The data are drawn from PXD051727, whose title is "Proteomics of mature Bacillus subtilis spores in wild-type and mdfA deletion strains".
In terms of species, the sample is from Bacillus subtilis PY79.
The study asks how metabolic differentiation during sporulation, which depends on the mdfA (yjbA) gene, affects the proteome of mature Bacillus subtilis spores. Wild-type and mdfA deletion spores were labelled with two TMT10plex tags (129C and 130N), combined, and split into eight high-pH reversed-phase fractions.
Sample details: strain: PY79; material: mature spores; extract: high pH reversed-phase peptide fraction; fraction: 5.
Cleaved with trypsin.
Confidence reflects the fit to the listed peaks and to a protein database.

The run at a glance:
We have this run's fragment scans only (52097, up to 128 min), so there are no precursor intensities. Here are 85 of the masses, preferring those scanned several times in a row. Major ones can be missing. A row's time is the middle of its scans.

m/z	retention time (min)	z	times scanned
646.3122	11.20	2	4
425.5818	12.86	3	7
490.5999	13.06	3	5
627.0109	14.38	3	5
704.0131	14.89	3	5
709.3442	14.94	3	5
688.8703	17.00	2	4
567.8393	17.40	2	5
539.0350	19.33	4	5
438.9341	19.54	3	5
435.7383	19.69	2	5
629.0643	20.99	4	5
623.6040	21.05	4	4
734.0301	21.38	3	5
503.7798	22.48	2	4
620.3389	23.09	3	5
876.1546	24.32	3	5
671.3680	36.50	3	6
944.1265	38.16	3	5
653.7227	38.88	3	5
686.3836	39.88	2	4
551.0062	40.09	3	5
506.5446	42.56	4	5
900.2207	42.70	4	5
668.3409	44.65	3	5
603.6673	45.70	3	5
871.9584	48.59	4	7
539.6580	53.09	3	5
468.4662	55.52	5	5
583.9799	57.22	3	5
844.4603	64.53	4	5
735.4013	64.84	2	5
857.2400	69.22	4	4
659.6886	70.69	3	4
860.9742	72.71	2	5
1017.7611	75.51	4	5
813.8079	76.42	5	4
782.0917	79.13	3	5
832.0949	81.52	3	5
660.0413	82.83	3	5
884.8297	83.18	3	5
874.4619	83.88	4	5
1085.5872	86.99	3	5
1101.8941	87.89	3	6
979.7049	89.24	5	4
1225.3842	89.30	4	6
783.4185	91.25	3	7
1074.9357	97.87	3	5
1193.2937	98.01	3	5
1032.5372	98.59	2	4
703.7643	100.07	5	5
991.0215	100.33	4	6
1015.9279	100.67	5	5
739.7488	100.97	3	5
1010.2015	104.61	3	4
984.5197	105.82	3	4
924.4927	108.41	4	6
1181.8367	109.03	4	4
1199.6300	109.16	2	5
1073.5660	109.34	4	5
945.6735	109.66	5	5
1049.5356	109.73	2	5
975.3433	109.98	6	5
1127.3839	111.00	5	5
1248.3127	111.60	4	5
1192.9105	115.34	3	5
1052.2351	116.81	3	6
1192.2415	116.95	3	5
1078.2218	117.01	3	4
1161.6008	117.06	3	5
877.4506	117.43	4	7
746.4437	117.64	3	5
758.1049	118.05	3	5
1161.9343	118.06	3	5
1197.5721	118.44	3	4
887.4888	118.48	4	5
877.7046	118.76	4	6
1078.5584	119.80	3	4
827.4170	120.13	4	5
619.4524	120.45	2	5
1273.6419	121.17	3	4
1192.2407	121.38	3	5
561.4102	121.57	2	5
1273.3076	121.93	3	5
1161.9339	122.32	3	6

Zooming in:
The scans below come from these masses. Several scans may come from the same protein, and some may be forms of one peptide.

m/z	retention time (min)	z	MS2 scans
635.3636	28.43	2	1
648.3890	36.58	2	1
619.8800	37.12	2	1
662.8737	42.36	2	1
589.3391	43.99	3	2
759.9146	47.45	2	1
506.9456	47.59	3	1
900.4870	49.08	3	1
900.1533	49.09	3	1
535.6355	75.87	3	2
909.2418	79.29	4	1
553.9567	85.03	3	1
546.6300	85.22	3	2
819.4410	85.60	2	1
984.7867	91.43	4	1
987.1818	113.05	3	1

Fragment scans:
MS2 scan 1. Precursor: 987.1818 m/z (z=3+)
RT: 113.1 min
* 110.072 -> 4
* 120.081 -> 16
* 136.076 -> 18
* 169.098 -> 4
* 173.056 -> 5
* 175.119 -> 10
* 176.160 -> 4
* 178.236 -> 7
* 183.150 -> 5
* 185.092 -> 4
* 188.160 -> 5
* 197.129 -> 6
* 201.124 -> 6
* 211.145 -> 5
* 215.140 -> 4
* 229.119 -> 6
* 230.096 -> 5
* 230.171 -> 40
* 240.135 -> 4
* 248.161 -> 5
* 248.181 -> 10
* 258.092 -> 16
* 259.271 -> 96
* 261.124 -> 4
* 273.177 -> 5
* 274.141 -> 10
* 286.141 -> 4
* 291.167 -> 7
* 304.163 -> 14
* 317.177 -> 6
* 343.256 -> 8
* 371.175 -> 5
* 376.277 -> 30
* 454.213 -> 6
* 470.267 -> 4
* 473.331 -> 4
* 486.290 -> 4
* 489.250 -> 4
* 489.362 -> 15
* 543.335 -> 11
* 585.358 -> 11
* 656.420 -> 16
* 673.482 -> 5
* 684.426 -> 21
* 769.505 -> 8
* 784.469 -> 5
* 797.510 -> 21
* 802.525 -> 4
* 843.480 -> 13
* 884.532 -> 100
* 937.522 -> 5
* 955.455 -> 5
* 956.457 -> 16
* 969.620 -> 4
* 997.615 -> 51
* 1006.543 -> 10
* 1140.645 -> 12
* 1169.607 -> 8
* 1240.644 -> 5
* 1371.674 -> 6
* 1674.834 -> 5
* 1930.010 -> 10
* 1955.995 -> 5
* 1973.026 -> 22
Top candidate: [TMT6plex]-QQVVLLDDVFSITQ[Deamidated]SVPYYLDER isolated at M+2
P(correct): 40%
Could also be: [TMT6plex]-QQVVLLDDVFSITQSVPYYLDER isolated at M+3 (confidence 25%)
Protein: Endospore coat-associated protein YheC (yheC, O07544), if the peptide is right
Peak identities for the leading candidate: immonium F at 120.081 | immonium Y at 136.076 | y1 at 175.119 | whole tag at 230.171 | y2 at 304.163 | b2 at 486.290 | b3 at 585.358 | b4 at 684.426 | b5 at 797.510 | y7 at 955.455 | y7 iso1 at 956.457 | b8 at 1140.645

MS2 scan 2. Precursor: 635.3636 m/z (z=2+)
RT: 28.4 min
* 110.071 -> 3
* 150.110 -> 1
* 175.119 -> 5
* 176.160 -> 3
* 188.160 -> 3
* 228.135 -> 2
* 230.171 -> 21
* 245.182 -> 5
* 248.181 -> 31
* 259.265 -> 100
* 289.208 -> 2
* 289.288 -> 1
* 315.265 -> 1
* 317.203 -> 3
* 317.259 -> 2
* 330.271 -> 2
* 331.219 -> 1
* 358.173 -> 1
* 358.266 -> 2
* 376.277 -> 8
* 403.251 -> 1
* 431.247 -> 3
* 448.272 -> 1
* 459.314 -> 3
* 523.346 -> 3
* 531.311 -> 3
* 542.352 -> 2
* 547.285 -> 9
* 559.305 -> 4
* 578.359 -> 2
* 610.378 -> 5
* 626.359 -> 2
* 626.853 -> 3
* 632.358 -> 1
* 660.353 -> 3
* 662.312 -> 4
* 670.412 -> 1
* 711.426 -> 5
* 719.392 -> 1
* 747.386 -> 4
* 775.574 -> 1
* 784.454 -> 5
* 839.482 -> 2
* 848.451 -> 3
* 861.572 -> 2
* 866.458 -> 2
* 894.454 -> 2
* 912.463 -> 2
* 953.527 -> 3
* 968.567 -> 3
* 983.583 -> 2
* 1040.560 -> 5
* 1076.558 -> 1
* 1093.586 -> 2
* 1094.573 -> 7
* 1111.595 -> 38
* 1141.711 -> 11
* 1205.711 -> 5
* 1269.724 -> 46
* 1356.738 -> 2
Top candidate: [TMT6plex]-SNQTSFK[TMT6plex]
P(correct): 85%
Could also be: none in contention
Protein: Endospore coat-associated protein YheC (yheC, O07544)
Peak identities: whole tag at 230.171 | a1 at 289.208 | b1 at 317.203 | y1-18 at 358.266 | y1 at 376.277 | a2 at 403.251 | b2 at 431.247 | y2 at 523.346 | a3 at 531.311 | b3 at 559.305 | y3 at 610.378 | p-18^2+ at 626.359 | p-17^2+ at 626.853 | a4 at 632.358 | b4 at 660.353 | y4 at 711.426 | a5 at 719.392 | b5 at 747.386 | y5 at 839.482 | a6 at 866.458 | b6 at 894.454 | y6 at 953.527 | p at 1269.724

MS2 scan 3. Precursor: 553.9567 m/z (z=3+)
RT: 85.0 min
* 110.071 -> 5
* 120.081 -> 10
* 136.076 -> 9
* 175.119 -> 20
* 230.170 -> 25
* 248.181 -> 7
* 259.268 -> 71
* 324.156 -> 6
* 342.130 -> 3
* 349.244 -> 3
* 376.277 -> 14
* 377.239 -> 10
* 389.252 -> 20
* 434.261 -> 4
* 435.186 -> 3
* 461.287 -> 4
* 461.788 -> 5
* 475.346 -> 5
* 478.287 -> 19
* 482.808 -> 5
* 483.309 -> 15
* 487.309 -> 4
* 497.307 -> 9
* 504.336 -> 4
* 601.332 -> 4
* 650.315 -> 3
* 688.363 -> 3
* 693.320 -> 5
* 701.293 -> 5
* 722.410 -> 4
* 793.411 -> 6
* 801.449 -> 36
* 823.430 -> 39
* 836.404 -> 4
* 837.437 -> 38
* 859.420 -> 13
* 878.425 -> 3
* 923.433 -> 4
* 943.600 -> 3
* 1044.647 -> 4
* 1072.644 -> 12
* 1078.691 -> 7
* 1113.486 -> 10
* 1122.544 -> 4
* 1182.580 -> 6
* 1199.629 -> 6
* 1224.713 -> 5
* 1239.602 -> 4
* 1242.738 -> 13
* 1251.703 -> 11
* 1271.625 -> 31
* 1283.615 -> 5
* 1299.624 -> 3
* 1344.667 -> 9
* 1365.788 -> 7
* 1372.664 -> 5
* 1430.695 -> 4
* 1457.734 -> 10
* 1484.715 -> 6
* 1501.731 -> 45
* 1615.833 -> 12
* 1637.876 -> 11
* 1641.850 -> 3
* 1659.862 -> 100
Top candidate: [TMT6plex]-FTPFDISPDTLR and a sodium ion in place of a proton (+21.982 Da), position not fixed by the fragments
P(correct): 90%
Could also be: none in contention
Protein: Endospore coat-associated protein YheC (yheC, O07544)
Peak identities: immonium F at 120.081 | y1 at 175.119 | whole tag at 230.170 | a1 at 349.244 | b1 at 377.239 | y3 at 389.252 | int(D[Cation:Na]ISP) at 435.186 | b2 at 478.287 | y5 at 601.332 | y6 at 688.363 | b4 at 722.410 | y7 at 801.449 | b5 at 859.420 | y10 at 1182.580 | b9 at 1271.625 | a10 at 1344.667 | b10 at 1372.664 | p at 1659.862

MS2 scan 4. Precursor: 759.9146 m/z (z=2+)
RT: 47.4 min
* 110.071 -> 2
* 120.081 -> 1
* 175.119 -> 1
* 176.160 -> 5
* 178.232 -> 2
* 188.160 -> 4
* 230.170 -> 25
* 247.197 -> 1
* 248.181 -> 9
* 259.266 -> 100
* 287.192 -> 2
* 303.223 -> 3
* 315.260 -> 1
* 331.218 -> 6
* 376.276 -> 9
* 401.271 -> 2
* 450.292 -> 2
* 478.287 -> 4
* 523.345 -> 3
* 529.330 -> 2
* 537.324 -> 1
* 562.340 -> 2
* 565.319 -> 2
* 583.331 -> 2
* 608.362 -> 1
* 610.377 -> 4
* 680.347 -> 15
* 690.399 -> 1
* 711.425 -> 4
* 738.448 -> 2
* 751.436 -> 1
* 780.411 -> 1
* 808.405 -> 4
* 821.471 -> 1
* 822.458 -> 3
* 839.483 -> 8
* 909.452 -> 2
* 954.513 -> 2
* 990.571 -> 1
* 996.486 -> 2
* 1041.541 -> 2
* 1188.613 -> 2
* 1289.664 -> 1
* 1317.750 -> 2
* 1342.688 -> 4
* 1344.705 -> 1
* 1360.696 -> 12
Relative to scan 2, the neutral mass is about 249.10 Da heavier. Recurring here: scan 2's y1, y2, y3, y4 and y5. Shifted by that mass: scan 2's b2 to 680.347 (b4 here), b3 to 808.405 (b5 here), b4 to 909.452 (b6 here), b5 to 996.486 (b7 here).
Top candidate: [TMT6plex]-TFSN[Deamidated]QTSFK[TMT6plex]
P(correct): 99%
Could also be: none in contention
Protein: Endospore coat-associated protein YheC (yheC, O07544)
Peak identities: immonium F at 120.081 | whole tag at 230.170 | a1 at 303.223 | b1 at 331.218 | y1 at 376.276 | a2 at 450.292 | b2 at 478.287 | y2 at 523.345 | a3 at 537.324 | b3 at 565.319 | y3 at 610.377 | b4 at 680.347 | y4 at 711.425 | a5 at 780.411 | b5 at 808.405 | y5-18 at 821.471 | y5-17 at 822.458 | y5 at 839.483 | b6 at 909.452 | y6 at 954.513 | b7 at 996.486 | y7 at 1041.541 | y8 at 1188.613

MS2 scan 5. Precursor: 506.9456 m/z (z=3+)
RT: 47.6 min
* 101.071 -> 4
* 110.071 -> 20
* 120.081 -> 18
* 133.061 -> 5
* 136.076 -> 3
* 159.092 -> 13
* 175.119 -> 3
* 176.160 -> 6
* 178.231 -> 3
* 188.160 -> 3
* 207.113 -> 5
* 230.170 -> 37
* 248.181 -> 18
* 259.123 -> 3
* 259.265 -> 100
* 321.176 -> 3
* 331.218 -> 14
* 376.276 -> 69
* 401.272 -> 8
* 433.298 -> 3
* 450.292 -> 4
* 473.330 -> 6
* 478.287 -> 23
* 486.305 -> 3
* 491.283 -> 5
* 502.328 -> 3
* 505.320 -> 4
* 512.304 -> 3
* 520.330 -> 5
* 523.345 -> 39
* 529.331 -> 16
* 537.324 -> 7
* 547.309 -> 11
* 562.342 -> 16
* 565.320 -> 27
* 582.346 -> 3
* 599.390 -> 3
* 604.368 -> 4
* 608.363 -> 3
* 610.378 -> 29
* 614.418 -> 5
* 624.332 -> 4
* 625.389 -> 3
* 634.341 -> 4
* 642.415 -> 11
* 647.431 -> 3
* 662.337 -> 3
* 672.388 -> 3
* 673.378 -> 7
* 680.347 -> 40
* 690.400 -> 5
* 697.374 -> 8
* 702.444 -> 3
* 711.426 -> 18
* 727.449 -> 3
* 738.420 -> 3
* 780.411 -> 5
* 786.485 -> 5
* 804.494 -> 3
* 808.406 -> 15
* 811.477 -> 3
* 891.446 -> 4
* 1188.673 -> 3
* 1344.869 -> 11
Same neutral mass as scan 4, at another charge and at about the same time. Recurring here: that scan's b2, b3, b4, b5, y1, y2, y3 and y4.
Top candidate: [TMT6plex]-TFSN[Deamidated]QTSFK[TMT6plex]
P(correct): 90%
Could also be: none in contention
Protein: Endospore coat-associated protein YheC (yheC, O07544)
Peak identities: immonium Q at 101.071 | immonium F at 120.081 | whole tag at 230.170 | b1 at 331.218 | y1 at 376.276 | a2 at 450.292 | b2 at 478.287 | y2 at 523.345 | a3 at 537.324 | b3-18 at 547.309 | b3 at 565.320 | y3 at 610.378 | b4-18 at 662.337 | b4 at 680.347 | y4 at 711.426 | a5 at 780.411 | b5 at 808.406 | b6-18 at 891.446

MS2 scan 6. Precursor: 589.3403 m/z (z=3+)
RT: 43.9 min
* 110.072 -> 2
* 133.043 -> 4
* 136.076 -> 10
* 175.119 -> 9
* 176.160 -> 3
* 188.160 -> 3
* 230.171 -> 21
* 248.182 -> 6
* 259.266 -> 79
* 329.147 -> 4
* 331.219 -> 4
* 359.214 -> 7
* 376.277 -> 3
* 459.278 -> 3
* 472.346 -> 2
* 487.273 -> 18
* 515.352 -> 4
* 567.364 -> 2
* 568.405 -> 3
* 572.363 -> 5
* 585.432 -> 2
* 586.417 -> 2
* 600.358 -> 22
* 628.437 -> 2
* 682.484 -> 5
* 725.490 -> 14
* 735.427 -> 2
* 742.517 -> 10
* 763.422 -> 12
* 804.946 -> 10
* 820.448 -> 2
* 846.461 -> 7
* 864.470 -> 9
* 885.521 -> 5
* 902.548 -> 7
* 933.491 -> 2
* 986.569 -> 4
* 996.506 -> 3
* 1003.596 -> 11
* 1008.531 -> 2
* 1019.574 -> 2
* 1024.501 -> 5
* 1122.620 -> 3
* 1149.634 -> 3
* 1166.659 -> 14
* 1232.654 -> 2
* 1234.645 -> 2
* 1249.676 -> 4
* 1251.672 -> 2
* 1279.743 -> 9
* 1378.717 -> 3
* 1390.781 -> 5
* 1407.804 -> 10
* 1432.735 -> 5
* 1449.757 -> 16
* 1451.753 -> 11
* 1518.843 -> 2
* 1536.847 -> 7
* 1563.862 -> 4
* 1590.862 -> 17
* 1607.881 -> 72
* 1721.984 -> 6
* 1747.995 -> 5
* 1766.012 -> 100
Top candidate: [TMT6plex]-EQLYTC[Carbamidomethyl]PLK[TMT6plex]R
P(correct): 99%
Could also be: none in contention
Protein: Endospore coat-associated protein YheC (yheC, O07544)
Peak identities: immonium C(cam) at 133.043 | immonium Y at 136.076 | y1 at 175.119 | whole tag at 230.171 | a1 at 331.219 | b1 at 359.214 | a2 at 459.278 | b2 at 487.273 | y2-17 at 515.352 | int(PLK[TMT6plex]) at 568.405 | a3 at 572.363 | b3 at 600.358 | y3-17 at 628.437 | y4-17 at 725.490 | a4 at 735.427 | y4 at 742.517 | b4 at 763.422 | b5-18 at 846.461 | b5 at 864.470 | y5-17 at 885.521 | y5 at 902.548 | y6-17 at 986.569 | a6 at 996.506 | y6 at 1003.596 | b6 at 1024.501 | y7-17 at 1149.634 | y7 at 1166.659 | b8 at 1234.645 | y8 at 1279.743 | y9-17 at 1390.781 | y9 at 1407.804 | p at 1766.012

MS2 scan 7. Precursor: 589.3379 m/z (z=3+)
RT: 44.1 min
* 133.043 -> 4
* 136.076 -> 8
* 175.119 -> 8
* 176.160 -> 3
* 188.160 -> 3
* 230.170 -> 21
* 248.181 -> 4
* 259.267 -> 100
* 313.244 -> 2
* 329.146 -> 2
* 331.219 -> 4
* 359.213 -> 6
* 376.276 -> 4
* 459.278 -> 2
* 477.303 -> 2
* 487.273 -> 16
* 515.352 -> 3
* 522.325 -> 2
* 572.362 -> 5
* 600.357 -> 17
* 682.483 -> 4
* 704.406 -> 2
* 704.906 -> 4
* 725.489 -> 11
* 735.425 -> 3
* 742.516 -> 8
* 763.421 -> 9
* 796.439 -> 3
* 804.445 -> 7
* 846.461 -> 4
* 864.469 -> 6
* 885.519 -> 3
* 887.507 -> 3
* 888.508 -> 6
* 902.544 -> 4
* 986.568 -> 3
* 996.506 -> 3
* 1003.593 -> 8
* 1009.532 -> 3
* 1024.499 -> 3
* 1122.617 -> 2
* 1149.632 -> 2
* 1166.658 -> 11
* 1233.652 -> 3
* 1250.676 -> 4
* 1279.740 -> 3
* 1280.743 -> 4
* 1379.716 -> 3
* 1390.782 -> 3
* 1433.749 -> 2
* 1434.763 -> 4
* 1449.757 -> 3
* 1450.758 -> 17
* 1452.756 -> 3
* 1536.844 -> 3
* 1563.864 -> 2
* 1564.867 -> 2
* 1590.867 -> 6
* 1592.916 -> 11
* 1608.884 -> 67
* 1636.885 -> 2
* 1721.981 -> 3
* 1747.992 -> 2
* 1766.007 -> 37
Same precursor as scan 6 and at about the same time. The peaks in common include that scan's b5, b6, y1, y4, y5, y6, y7 and y8.
Top candidate: [TMT6plex]-EQLYTC[Carbamidomethyl]PLK[TMT6plex]R
P(correct): 99%
Could also be: none in contention
Protein: Endospore coat-associated protein YheC (yheC, O07544)
Peak identities: immonium C(cam) at 133.043 | immonium Y at 136.076 | y1 at 175.119 | whole tag at 230.170 | a1 at 331.219 | b1 at 359.213 | a2 at 459.278 | b2 at 487.273 | y2-17 at 515.352 | a3 at 572.362 | b3 at 600.357 | y9^2+ at 704.406 | y4-17 at 725.489 | a4 at 735.425 | y4 at 742.516 | b4 at 763.421 | b5-18 at 846.461 | b5 at 864.469 | y5-17 at 885.519 | y5 at 902.544 | y6-17 at 986.568 | a6 at 996.506 | y6 at 1003.593 | b6 at 1024.499 | y7-17 at 1149.632 | y7 at 1166.658 | y8 at 1279.740 | y8 iso1 at 1280.743 | y9-17 at 1390.782 | p at 1766.007

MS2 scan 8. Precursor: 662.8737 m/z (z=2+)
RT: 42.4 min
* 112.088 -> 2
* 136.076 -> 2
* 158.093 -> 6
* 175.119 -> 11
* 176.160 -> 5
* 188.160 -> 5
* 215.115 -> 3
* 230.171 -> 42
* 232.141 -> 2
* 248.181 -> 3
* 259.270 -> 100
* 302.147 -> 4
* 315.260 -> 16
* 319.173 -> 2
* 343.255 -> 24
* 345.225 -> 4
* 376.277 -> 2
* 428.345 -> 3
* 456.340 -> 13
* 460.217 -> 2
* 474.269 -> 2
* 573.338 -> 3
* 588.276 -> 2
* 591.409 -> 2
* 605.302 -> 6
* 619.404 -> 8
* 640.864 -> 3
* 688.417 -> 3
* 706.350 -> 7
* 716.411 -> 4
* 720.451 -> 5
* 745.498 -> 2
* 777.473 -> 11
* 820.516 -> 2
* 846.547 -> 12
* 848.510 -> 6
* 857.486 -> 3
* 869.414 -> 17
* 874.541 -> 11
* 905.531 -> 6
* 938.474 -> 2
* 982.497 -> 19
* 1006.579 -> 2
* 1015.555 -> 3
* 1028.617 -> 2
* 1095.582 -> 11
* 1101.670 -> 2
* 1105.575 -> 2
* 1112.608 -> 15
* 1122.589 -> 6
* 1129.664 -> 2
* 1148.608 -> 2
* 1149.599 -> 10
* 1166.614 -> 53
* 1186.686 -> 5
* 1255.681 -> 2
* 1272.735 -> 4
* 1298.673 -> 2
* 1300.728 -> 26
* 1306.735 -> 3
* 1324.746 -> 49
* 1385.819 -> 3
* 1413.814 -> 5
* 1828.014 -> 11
Top candidate: [TMT6plex]-LIYTGAGTSGR
P(correct): 99%
Could also be: none in contention
Protein: N-acetylmuramic acid 6-phosphate etherase (murQ, Q45582)
Peak identities: immonium R-17 at 112.088 | immonium Y at 136.076 | y1-17 at 158.093 | y1 at 175.119 | y2-17 at 215.115 | whole tag at 230.171 | y2 at 232.141 | y3-17 at 302.147 | a1 at 315.260 | y3 at 319.173 | b1 at 343.255 | a2 at 428.345 | b2 at 456.340 | y5-17 at 460.217 | y7-17 at 588.276 | a3 at 591.409 | y7 at 605.302 | b3 at 619.404 | y8 at 706.350 | b4 at 720.451 | b5 at 777.473 | a6 at 820.516 | b6 at 848.510 | y9 at 869.414 | b7 at 905.531 | y10 at 982.497 | b8 at 1006.579 | p at 1324.746
Probable second peptide in the scan: [TMT6plex]-TK[TMT6plex]GEPGTGNIVEAVR (3+, m/z 662.72): y3 at 345.225 | y4 at 474.269 | y5 at 573.338 | b3 at 745.498 | y8 at 857.486 | b4 at 874.541 | y10 at 1015.555 | b6 at 1028.617 | y11 at 1112.608 | b7 at 1129.664 | b8 at 1186.686 | y13 at 1298.673 | b9 at 1300.728 | b10 at 1413.814

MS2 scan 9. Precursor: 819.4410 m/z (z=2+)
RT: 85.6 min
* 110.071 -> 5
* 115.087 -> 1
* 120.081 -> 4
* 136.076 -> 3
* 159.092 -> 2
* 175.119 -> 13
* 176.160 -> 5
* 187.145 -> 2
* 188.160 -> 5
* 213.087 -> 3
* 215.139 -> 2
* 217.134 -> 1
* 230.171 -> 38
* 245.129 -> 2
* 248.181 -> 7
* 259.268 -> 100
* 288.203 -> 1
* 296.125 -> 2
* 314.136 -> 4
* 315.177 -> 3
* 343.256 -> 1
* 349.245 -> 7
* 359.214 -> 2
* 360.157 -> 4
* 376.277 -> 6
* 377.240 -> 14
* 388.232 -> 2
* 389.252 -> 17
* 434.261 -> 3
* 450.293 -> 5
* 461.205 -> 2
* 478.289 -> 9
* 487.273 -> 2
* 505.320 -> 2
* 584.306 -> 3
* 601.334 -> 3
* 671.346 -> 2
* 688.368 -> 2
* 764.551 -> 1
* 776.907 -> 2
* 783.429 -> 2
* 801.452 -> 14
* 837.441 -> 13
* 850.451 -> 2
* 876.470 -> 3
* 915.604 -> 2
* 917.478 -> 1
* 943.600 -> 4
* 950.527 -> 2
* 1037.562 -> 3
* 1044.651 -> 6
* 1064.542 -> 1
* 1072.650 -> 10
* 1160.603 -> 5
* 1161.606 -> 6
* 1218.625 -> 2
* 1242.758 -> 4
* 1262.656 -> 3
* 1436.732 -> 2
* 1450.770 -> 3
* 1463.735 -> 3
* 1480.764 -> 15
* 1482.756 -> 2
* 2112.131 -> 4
Compared with scan 3, this peptide measures about 21.98 Da lighter. Recurring here: scan 3's b1, b2, y1, y3, y5, y6 and y7. Moved by the same mass: that scan's b5 to 837.441, y10 to 1160.603.
Top candidate: [TMT6plex]-FTPFDISPDTLR
P(correct): 99%
Could also be: none in contention
Protein: Endospore coat-associated protein YheC (yheC, O07544)
Peak identities: immonium F at 120.081 | y1 at 175.119 | whole tag at 230.171 | y2 at 288.203 | int(PDT-18) at 296.125 | int(PDT) at 314.136 | a1 at 349.245 | int(PFD) at 360.157 | b1 at 377.240 | y3 at 389.252 | a2 at 450.293 | int(TPFD) at 461.205 | b2 at 478.289 | y5-17 at 584.306 | y5 at 601.334 | y6-17 at 671.346 | y6 at 688.368 | y7 at 801.452 | b5 at 837.441 | b6 at 950.527 | b7 at 1037.562 | y10 at 1160.603 | y10 iso1 at 1161.606

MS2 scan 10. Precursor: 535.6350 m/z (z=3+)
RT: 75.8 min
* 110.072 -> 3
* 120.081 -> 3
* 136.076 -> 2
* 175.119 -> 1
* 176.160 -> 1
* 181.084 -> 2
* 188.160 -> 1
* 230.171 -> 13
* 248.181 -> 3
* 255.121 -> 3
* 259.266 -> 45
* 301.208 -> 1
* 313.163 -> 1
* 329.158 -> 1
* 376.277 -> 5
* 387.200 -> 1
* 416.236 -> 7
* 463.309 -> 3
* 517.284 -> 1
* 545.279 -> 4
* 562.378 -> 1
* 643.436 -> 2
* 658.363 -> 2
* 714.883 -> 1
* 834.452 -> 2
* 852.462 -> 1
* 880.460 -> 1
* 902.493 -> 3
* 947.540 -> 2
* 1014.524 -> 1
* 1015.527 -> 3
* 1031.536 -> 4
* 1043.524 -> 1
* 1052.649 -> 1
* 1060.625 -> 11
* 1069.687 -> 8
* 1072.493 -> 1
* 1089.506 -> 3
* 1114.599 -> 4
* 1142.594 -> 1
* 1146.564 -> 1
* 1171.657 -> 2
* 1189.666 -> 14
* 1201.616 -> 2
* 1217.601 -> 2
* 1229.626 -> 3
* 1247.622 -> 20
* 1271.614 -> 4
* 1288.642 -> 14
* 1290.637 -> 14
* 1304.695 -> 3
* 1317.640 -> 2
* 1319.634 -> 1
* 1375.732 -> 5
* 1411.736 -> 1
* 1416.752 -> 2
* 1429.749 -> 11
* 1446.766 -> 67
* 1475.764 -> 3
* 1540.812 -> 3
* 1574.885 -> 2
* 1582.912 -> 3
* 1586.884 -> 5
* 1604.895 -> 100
Top candidate: [TMT6plex]-ADEEVLTNQK[TMT6plex]
P(correct): 30%
Could also be: none in contention
Protein: Penicillin-binding protein 2B (pbpB, Q07868), if the peptide is right
Peak identities: whole tag at 230.171 | b1 at 301.208 | y1 at 376.277 | b2 at 416.236 | a3 at 517.284 | b3 at 545.279 | y7 at 1060.625 | y8-18 at 1171.657 | y8 at 1189.666 | b9 at 1229.626 | y9 at 1304.695 | p at 1604.895

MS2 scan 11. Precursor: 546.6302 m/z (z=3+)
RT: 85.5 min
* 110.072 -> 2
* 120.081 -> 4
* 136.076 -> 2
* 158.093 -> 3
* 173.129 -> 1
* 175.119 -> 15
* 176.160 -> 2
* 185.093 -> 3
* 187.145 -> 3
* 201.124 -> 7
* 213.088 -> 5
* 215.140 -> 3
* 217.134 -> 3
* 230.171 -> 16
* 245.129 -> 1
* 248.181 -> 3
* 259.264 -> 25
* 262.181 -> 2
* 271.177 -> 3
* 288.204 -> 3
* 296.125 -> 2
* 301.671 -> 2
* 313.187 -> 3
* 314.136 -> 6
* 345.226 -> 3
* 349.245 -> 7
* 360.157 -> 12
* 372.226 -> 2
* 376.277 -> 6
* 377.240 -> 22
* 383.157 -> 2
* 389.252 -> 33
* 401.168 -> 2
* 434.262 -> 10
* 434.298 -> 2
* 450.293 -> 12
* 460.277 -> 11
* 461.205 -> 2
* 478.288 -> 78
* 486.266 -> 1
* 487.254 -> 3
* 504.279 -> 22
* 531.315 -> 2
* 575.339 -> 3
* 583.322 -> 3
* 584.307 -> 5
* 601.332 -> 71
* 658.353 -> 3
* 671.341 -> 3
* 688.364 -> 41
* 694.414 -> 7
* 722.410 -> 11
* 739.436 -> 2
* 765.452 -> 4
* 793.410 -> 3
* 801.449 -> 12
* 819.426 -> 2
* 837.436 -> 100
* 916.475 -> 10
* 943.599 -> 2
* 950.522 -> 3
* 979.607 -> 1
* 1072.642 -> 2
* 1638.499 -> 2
Same neutral mass as scan 9, in a different charge state and at about the same time. The peaks in common include that scan's b5, b6, y1, y2, y3, y5, y6 and y7.
Top candidate: [TMT6plex]-FTPFDISPDTLR
P(correct): 99%
Could also be: none in contention
Protein: Endospore coat-associated protein YheC (yheC, O07544)
Peak identities: immonium F at 120.081 | y1-17 at 158.093 | int(IS-28) at 173.129 | y1 at 175.119 | int(SP) at 185.093 | int(TL-28) at 187.145 | int(IS) at 201.124 | int(PD) at 213.088 | int(TL) at 215.140 | int(PF-28) at 217.134 | whole tag at 230.171 | int(PF) at 245.129 | y2-17 at 271.177 | y2 at 288.204 | int(PDT-18) at 296.125 | int(PDT) at 314.136 | a1 at 349.245 | int(PFD) at 360.157 | y3-17 at 372.226 | b1 at 377.240 | y3 at 389.252 | int(SPDT) at 401.168 | a2 at 450.293 | b2-18 at 460.277 | int(TPFD) at 461.205 | b2 at 478.288 | y4-18 at 486.266 | y4-17 at 487.254 | y4 at 504.279 | b3 at 575.339 | y5-18 at 583.322 | y5-17 at 584.307 | y5 at 601.332 | y6-17 at 671.341 | y6 at 688.364 | a4 at 694.414 | b4 at 722.410 | y7 at 801.449 | b5-18 at 819.426 | b5 at 837.436 | y8 at 916.475 | b6 at 950.522

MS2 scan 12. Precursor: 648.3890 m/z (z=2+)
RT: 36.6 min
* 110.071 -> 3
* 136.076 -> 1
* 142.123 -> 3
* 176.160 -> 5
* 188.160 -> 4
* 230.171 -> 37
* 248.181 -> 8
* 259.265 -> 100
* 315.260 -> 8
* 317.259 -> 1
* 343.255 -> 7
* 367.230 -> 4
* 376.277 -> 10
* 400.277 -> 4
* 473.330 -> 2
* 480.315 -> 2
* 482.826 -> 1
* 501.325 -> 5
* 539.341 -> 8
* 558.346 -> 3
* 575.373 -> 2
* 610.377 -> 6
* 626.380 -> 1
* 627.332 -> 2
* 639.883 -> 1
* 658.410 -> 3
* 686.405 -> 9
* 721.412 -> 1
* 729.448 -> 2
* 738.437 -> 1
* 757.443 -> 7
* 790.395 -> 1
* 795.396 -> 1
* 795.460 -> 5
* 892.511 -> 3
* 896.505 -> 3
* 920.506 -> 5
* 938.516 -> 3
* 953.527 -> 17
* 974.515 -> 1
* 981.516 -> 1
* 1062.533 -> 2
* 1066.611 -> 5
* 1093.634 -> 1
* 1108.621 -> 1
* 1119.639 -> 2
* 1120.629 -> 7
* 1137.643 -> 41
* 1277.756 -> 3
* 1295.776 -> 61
Top candidate: [TMT6plex]-IGTGQAYK[TMT6plex]
P(correct): 99%
Could also be: none in contention
Protein: Penicillin-binding protein 2B (pbpB, Q07868)
Peak identities: immonium Y at 136.076 | whole tag at 230.171 | a1 at 315.260 | b1 at 343.255 | y1 at 376.277 | b2 at 400.277 | a3 at 473.330 | b3 at 501.325 | y2 at 539.341 | b4 at 558.346 | y3 at 610.377 | p-17^2+ at 639.883 | a5 at 658.410 | b5 at 686.405 | y4-17 at 721.412 | a6 at 729.448 | y4 at 738.437 | b6 at 757.443 | y5 at 795.460 | a7 at 892.511 | y6 at 896.505 | b7 at 920.506 | y7 at 953.527 | p at 1295.776

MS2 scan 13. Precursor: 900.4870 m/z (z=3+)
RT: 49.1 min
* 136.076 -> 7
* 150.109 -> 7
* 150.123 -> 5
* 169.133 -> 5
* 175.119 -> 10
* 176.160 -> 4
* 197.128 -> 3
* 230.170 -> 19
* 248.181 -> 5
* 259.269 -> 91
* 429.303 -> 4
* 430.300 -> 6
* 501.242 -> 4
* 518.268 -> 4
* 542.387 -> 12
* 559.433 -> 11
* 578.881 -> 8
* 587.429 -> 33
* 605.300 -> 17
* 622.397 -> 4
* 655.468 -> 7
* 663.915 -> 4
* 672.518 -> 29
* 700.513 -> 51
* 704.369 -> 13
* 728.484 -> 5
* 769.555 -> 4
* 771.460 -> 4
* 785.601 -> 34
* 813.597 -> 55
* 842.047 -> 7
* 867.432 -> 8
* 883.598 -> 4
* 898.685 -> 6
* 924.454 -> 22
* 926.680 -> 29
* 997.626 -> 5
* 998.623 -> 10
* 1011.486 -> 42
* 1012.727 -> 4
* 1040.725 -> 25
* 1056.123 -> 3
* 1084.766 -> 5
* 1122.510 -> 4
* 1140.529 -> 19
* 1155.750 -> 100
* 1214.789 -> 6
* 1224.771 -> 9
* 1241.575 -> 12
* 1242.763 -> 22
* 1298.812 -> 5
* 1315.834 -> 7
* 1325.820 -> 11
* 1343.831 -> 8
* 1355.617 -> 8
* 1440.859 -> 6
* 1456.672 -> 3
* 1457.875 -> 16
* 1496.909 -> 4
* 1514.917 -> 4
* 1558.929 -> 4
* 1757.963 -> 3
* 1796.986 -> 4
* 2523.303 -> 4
Top candidate: [TMT6plex]-K[TMT6plex]LILNDSTNTESGYVSNQTR isolated at M+1
P(correct): 99%
Could also be: none in contention
Protein: Membrane protein NfeD1b (nfeD1, P54465)
Peak identities: immonium Y at 136.076 | y1 at 175.119 | whole tag at 230.170 | y4-17 at 501.242 | y4 at 518.268 | a1 at 559.433 | b1 at 587.429 | y5 at 605.300 | a2 at 672.518 | b2 at 700.513 | y6 at 704.369 | a3 at 785.601 | b3 at 813.597 | y7 at 867.432 | a4 at 898.685 | y8 at 924.454 | b4 at 926.680 | y9 at 1011.486 | a5 at 1012.727 | b5 at 1040.725 | y10-18 at 1122.510 | y10 at 1140.529 | b6 at 1155.750 | b7-18 at 1224.771 | y11 at 1241.575 | a8 at 1315.834 | b8-18 at 1325.820 | b8 at 1343.831 | y12 at 1355.617 | b9-17 at 1440.859 | y13 at 1456.672 | b9 at 1457.875 | b10 at 1558.929 | b12-17 at 1757.963

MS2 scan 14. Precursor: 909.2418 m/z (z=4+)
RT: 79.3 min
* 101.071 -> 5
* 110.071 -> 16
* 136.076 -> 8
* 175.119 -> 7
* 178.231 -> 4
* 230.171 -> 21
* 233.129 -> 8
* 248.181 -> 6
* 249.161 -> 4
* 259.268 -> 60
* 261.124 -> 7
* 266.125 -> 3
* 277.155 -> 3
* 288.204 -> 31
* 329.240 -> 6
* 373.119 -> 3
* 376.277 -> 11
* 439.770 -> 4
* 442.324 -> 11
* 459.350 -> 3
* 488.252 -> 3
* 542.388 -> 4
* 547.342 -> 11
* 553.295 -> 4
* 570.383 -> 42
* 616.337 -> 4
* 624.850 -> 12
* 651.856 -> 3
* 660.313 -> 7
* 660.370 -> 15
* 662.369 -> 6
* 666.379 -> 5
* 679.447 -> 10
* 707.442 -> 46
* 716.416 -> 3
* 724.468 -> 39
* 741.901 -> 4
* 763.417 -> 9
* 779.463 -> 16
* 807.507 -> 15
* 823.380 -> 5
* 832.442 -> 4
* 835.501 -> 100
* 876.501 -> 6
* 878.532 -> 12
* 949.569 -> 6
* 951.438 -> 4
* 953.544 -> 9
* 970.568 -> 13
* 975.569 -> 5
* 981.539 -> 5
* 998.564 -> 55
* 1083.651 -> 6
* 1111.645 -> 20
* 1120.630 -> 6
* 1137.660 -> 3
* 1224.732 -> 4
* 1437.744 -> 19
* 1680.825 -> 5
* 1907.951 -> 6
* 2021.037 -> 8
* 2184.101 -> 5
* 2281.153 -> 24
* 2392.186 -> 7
Top candidate: [TMT6plex]-VLQHQYLLQPYLNIQDK[TMT6plex]EQYPC[Carbamidomethyl]DIR isolated at M+1
P(correct): 98%
Could also be: none in contention
Protein: Endospore coat-associated protein YheC (yheC, O07544)
Peak identities: immonium Q at 101.071 | immonium H at 110.071 | immonium Y at 136.076 | y1 at 175.119 | whole tag at 230.171 | int(PY-28) at 233.129 | int(YL-28) at 249.161 | int(PY) at 261.124 | int(QH) at 266.125 | int(YL) at 277.155 | y2 at 288.204 | b1 at 329.240 | int(PC[Carbamidomethyl]D) at 373.119 | b2 at 442.324 | int(PYLN) at 488.252 | a3 at 542.388 | b3 at 570.383 | y5 at 660.313 | a4 at 679.447 | b4 at 707.442 | b10-18^2+ at 716.416 | a5 at 807.507 | y6 at 823.380 | b5 at 835.501 | y7 at 951.438 | a6 at 970.568 | b6-17 at 981.539 | b6 at 998.564 | a7 at 1083.651 | b7 at 1111.645 | b8 at 1224.732 | y9 at 1437.744 | y11 at 1680.825 | y13 at 1907.951 | y14 at 2021.037 | y15 at 2184.101 | y16 at 2281.153 | y17-17 at 2392.186

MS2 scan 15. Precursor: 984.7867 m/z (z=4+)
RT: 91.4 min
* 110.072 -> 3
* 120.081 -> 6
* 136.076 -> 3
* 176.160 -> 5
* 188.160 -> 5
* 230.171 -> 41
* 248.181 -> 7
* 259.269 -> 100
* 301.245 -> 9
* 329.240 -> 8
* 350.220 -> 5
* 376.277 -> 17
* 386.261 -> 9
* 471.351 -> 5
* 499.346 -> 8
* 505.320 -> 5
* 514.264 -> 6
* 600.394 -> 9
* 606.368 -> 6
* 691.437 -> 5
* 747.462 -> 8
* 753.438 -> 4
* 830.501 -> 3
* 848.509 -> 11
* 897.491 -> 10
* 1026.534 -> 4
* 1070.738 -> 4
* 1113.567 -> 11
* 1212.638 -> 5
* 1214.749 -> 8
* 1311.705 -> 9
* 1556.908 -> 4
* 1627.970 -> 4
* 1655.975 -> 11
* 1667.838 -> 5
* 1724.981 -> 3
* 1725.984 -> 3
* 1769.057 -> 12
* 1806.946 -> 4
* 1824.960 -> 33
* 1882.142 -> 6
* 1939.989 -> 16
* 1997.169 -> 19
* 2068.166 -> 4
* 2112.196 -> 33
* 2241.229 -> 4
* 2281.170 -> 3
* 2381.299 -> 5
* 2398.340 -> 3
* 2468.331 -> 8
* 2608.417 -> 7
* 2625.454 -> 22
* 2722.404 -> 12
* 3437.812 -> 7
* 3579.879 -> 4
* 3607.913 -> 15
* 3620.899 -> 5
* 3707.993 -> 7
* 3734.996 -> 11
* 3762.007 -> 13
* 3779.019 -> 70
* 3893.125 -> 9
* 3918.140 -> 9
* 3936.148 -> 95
Top candidate: [TMT6plex]-VGITFTPLRPSGTVIIDDERLDVVSEGSFTEK[TMT6plex]
P(correct): 99%
Could also be: none in contention
Protein: Membrane protein NfeD1b (nfeD1, P54465)
Peak identities: immonium F at 120.081 | whole tag at 230.171 | a1 at 301.245 | b1 at 329.240 | y1 at 376.277 | b2 at 386.261 | a3 at 471.351 | b3 at 499.346 | y2 at 505.320 | int(DERL) at 514.264 | b4 at 600.394 | y3 at 606.368 | b5 at 747.462 | y4 at 753.438 | b6-18 at 830.501 | b6 at 848.509 | y6 at 897.491 | y7 at 1026.534 | y8 at 1113.567 | y9 at 1212.638 | b9 at 1214.749 | y10 at 1311.705 | b13 at 1556.908 | a14 at 1627.970 | b14 at 1655.975 | b15 at 1769.057 | y14-18 at 1806.946 | y14 at 1824.960 | b16 at 1882.142 | y15 at 1939.989 | b17 at 1997.169 | b18 at 2112.196 | b19 at 2241.229 | y18 at 2281.170 | b22-17 at 2608.417 | b22 at 2625.454 | y23 at 2722.404 | y29 at 3437.812 | y31 at 3607.913 | p at 3936.148

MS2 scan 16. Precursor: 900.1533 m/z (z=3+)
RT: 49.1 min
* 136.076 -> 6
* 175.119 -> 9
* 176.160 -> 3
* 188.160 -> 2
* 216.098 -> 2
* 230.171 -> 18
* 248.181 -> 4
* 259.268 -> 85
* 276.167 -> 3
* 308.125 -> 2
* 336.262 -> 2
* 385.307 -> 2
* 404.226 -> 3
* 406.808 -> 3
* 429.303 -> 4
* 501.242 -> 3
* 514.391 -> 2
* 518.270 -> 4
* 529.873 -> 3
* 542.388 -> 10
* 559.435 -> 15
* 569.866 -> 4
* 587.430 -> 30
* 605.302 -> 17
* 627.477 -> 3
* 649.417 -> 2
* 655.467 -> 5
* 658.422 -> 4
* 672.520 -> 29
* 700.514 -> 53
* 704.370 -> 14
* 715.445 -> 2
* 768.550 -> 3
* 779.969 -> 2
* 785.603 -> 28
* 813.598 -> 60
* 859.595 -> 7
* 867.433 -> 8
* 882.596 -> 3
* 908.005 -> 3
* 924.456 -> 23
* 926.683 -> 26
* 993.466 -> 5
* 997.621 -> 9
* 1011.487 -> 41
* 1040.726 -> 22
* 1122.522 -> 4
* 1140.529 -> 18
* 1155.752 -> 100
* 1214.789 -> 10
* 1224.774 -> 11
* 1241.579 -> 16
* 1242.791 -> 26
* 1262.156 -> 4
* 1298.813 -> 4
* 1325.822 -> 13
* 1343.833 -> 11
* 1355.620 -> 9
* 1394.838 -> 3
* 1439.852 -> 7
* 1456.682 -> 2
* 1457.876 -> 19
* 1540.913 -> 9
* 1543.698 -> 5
Top candidate: [TMT6plex]-K[TMT6plex]LILNDSTNTESGYVSNQTR
P(correct): 99%
Could also be: none in contention
Protein: Membrane protein NfeD1b (nfeD1, P54465)
Peak identities: immonium Y at 136.076 | y1 at 175.119 | int(TN) at 216.098 | whole tag at 230.171 | y2 at 276.167 | int(SGY) at 308.125 | y3 at 404.226 | y4-17 at 501.242 | y4 at 518.270 | a1 at 559.435 | b6-17^2+ at 569.866 | b1 at 587.430 | y5 at 605.302 | a2 at 672.520 | b2 at 700.514 | y6 at 704.370 | b10^2+ at 779.969 | a3 at 785.603 | b3 at 813.598 | y7 at 867.433 | b13-17^2+ at 908.005 | y8 at 924.456 | b4 at 926.683 | y9 at 1011.487 | b5 at 1040.726 | y10-18 at 1122.522 | y10 at 1140.529 | b6 at 1155.752 | a7 at 1214.789 | b7-18 at 1224.774 | y11 at 1241.579 | b7 at 1242.791 | b8-18 at 1325.822 | b8 at 1343.833 | y12 at 1355.620 | y13 at 1456.682 | b9 at 1457.876 | b10-18 at 1540.913 | y14 at 1543.698

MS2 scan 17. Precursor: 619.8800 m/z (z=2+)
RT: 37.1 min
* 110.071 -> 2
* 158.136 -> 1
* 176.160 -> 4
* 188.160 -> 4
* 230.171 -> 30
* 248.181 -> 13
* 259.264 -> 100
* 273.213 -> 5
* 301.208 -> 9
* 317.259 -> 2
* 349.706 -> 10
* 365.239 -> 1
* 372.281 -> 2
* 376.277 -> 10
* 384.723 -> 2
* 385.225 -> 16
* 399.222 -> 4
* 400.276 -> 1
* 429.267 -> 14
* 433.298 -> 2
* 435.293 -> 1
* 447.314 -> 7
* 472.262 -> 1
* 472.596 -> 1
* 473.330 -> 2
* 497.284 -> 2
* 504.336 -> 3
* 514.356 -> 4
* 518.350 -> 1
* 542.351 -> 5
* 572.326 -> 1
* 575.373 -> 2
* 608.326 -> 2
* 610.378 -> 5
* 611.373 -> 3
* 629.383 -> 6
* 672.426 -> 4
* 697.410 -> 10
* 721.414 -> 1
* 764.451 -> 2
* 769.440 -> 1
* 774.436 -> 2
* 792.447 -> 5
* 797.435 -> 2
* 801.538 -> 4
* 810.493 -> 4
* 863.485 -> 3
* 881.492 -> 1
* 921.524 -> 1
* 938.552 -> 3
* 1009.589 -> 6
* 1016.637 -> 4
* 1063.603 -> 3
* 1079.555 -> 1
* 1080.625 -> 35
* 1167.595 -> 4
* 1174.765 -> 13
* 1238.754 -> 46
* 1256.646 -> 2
Top candidate: [TMT6plex]-AQISYAK[TMT6plex]
P(correct): 99%
Could also be: none in contention
Protein: Membrane protein NfeD1b (nfeD1, P54465)
Peak identities: whole tag at 230.171 | a1 at 273.213 | b1 at 301.208 | y1 at 376.277 | b2 at 429.267 | y2 at 447.314 | a3 at 514.356 | b3 at 542.351 | y3 at 610.378 | p-17^2+ at 611.373 | b4 at 629.383 | y4 at 697.410 | a5 at 764.451 | b5-18 at 774.436 | b5 at 792.447 | y5 at 810.493 | b6 at 863.485 | y6-17 at 921.524 | y6 at 938.552 | p at 1238.754

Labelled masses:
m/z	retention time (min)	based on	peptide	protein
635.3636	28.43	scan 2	[TMT6plex]-SNQTSFK[TMT6plex]	yheC
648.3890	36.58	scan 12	[TMT6plex]-IGTGQAYK[TMT6plex]	pbpB
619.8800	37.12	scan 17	[TMT6plex]-AQISYAK[TMT6plex]	nfeD1
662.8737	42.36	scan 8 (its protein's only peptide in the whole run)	[TMT6plex]-LIYTGAGTSGR	murQ (rests on one peptide)
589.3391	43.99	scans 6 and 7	[TMT6plex]-EQLYTC[Carbamidomethyl]PLK[TMT6plex]R	yheC
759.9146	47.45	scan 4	[TMT6plex]-TFSN[Deamidated]QTSFK[TMT6plex]	yheC
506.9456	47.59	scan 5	[TMT6plex]-TFSN[Deamidated]QTSFK[TMT6plex]	yheC
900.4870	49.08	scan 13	[TMT6plex]-K[TMT6plex]LILNDSTNTESGYVSNQTR isolated at M+1	nfeD1
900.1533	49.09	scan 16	[TMT6plex]-K[TMT6plex]LILNDSTNTESGYVSNQTR	nfeD1
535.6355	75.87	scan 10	[TMT6plex]-ADEEVLTNQK[TMT6plex] (only a guess)	pbpB, if the peptide is right
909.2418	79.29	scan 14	[TMT6plex]-VLQHQYLLQPYLNIQDK[TMT6plex]EQYPC[Carbamidomethyl]DIR isolated at M+1	yheC
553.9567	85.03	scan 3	[TMT6plex]-FTPFDISPDTLR plus a sodium ion in place of a proton (+21.982 Da), site not determined	yheC
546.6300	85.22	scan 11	[TMT6plex]-FTPFDISPDTLR	yheC
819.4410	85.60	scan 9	[TMT6plex]-FTPFDISPDTLR	yheC
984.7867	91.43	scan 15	[TMT6plex]-VGITFTPLRPSGTVIIDDERLDVVSEGSFTEK[TMT6plex]	nfeD1
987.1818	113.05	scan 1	[TMT6plex]-QQVVLLDDVFSITQ[Deamidated]SVPYYLDER isolated at M+2 (only a guess)	yheC, if the peptide is right

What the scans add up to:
- Scans 2, 3, 4, 5, 6, 7, 9, 11 and 14: 5 peptides of Endospore coat-associated protein YheC (yheC, O07544). These scans cover residues 35-46, 184-192, 198-222 and 336-345 of its 363 residues. Scan 1 may belong here too.
- Scans 13, 15, 16 and 17: 3 peptides of Membrane protein NfeD1b (nfeD1, P54465). These scans cover residues 215-221, 361-380 and 387-418 of its 437 residues.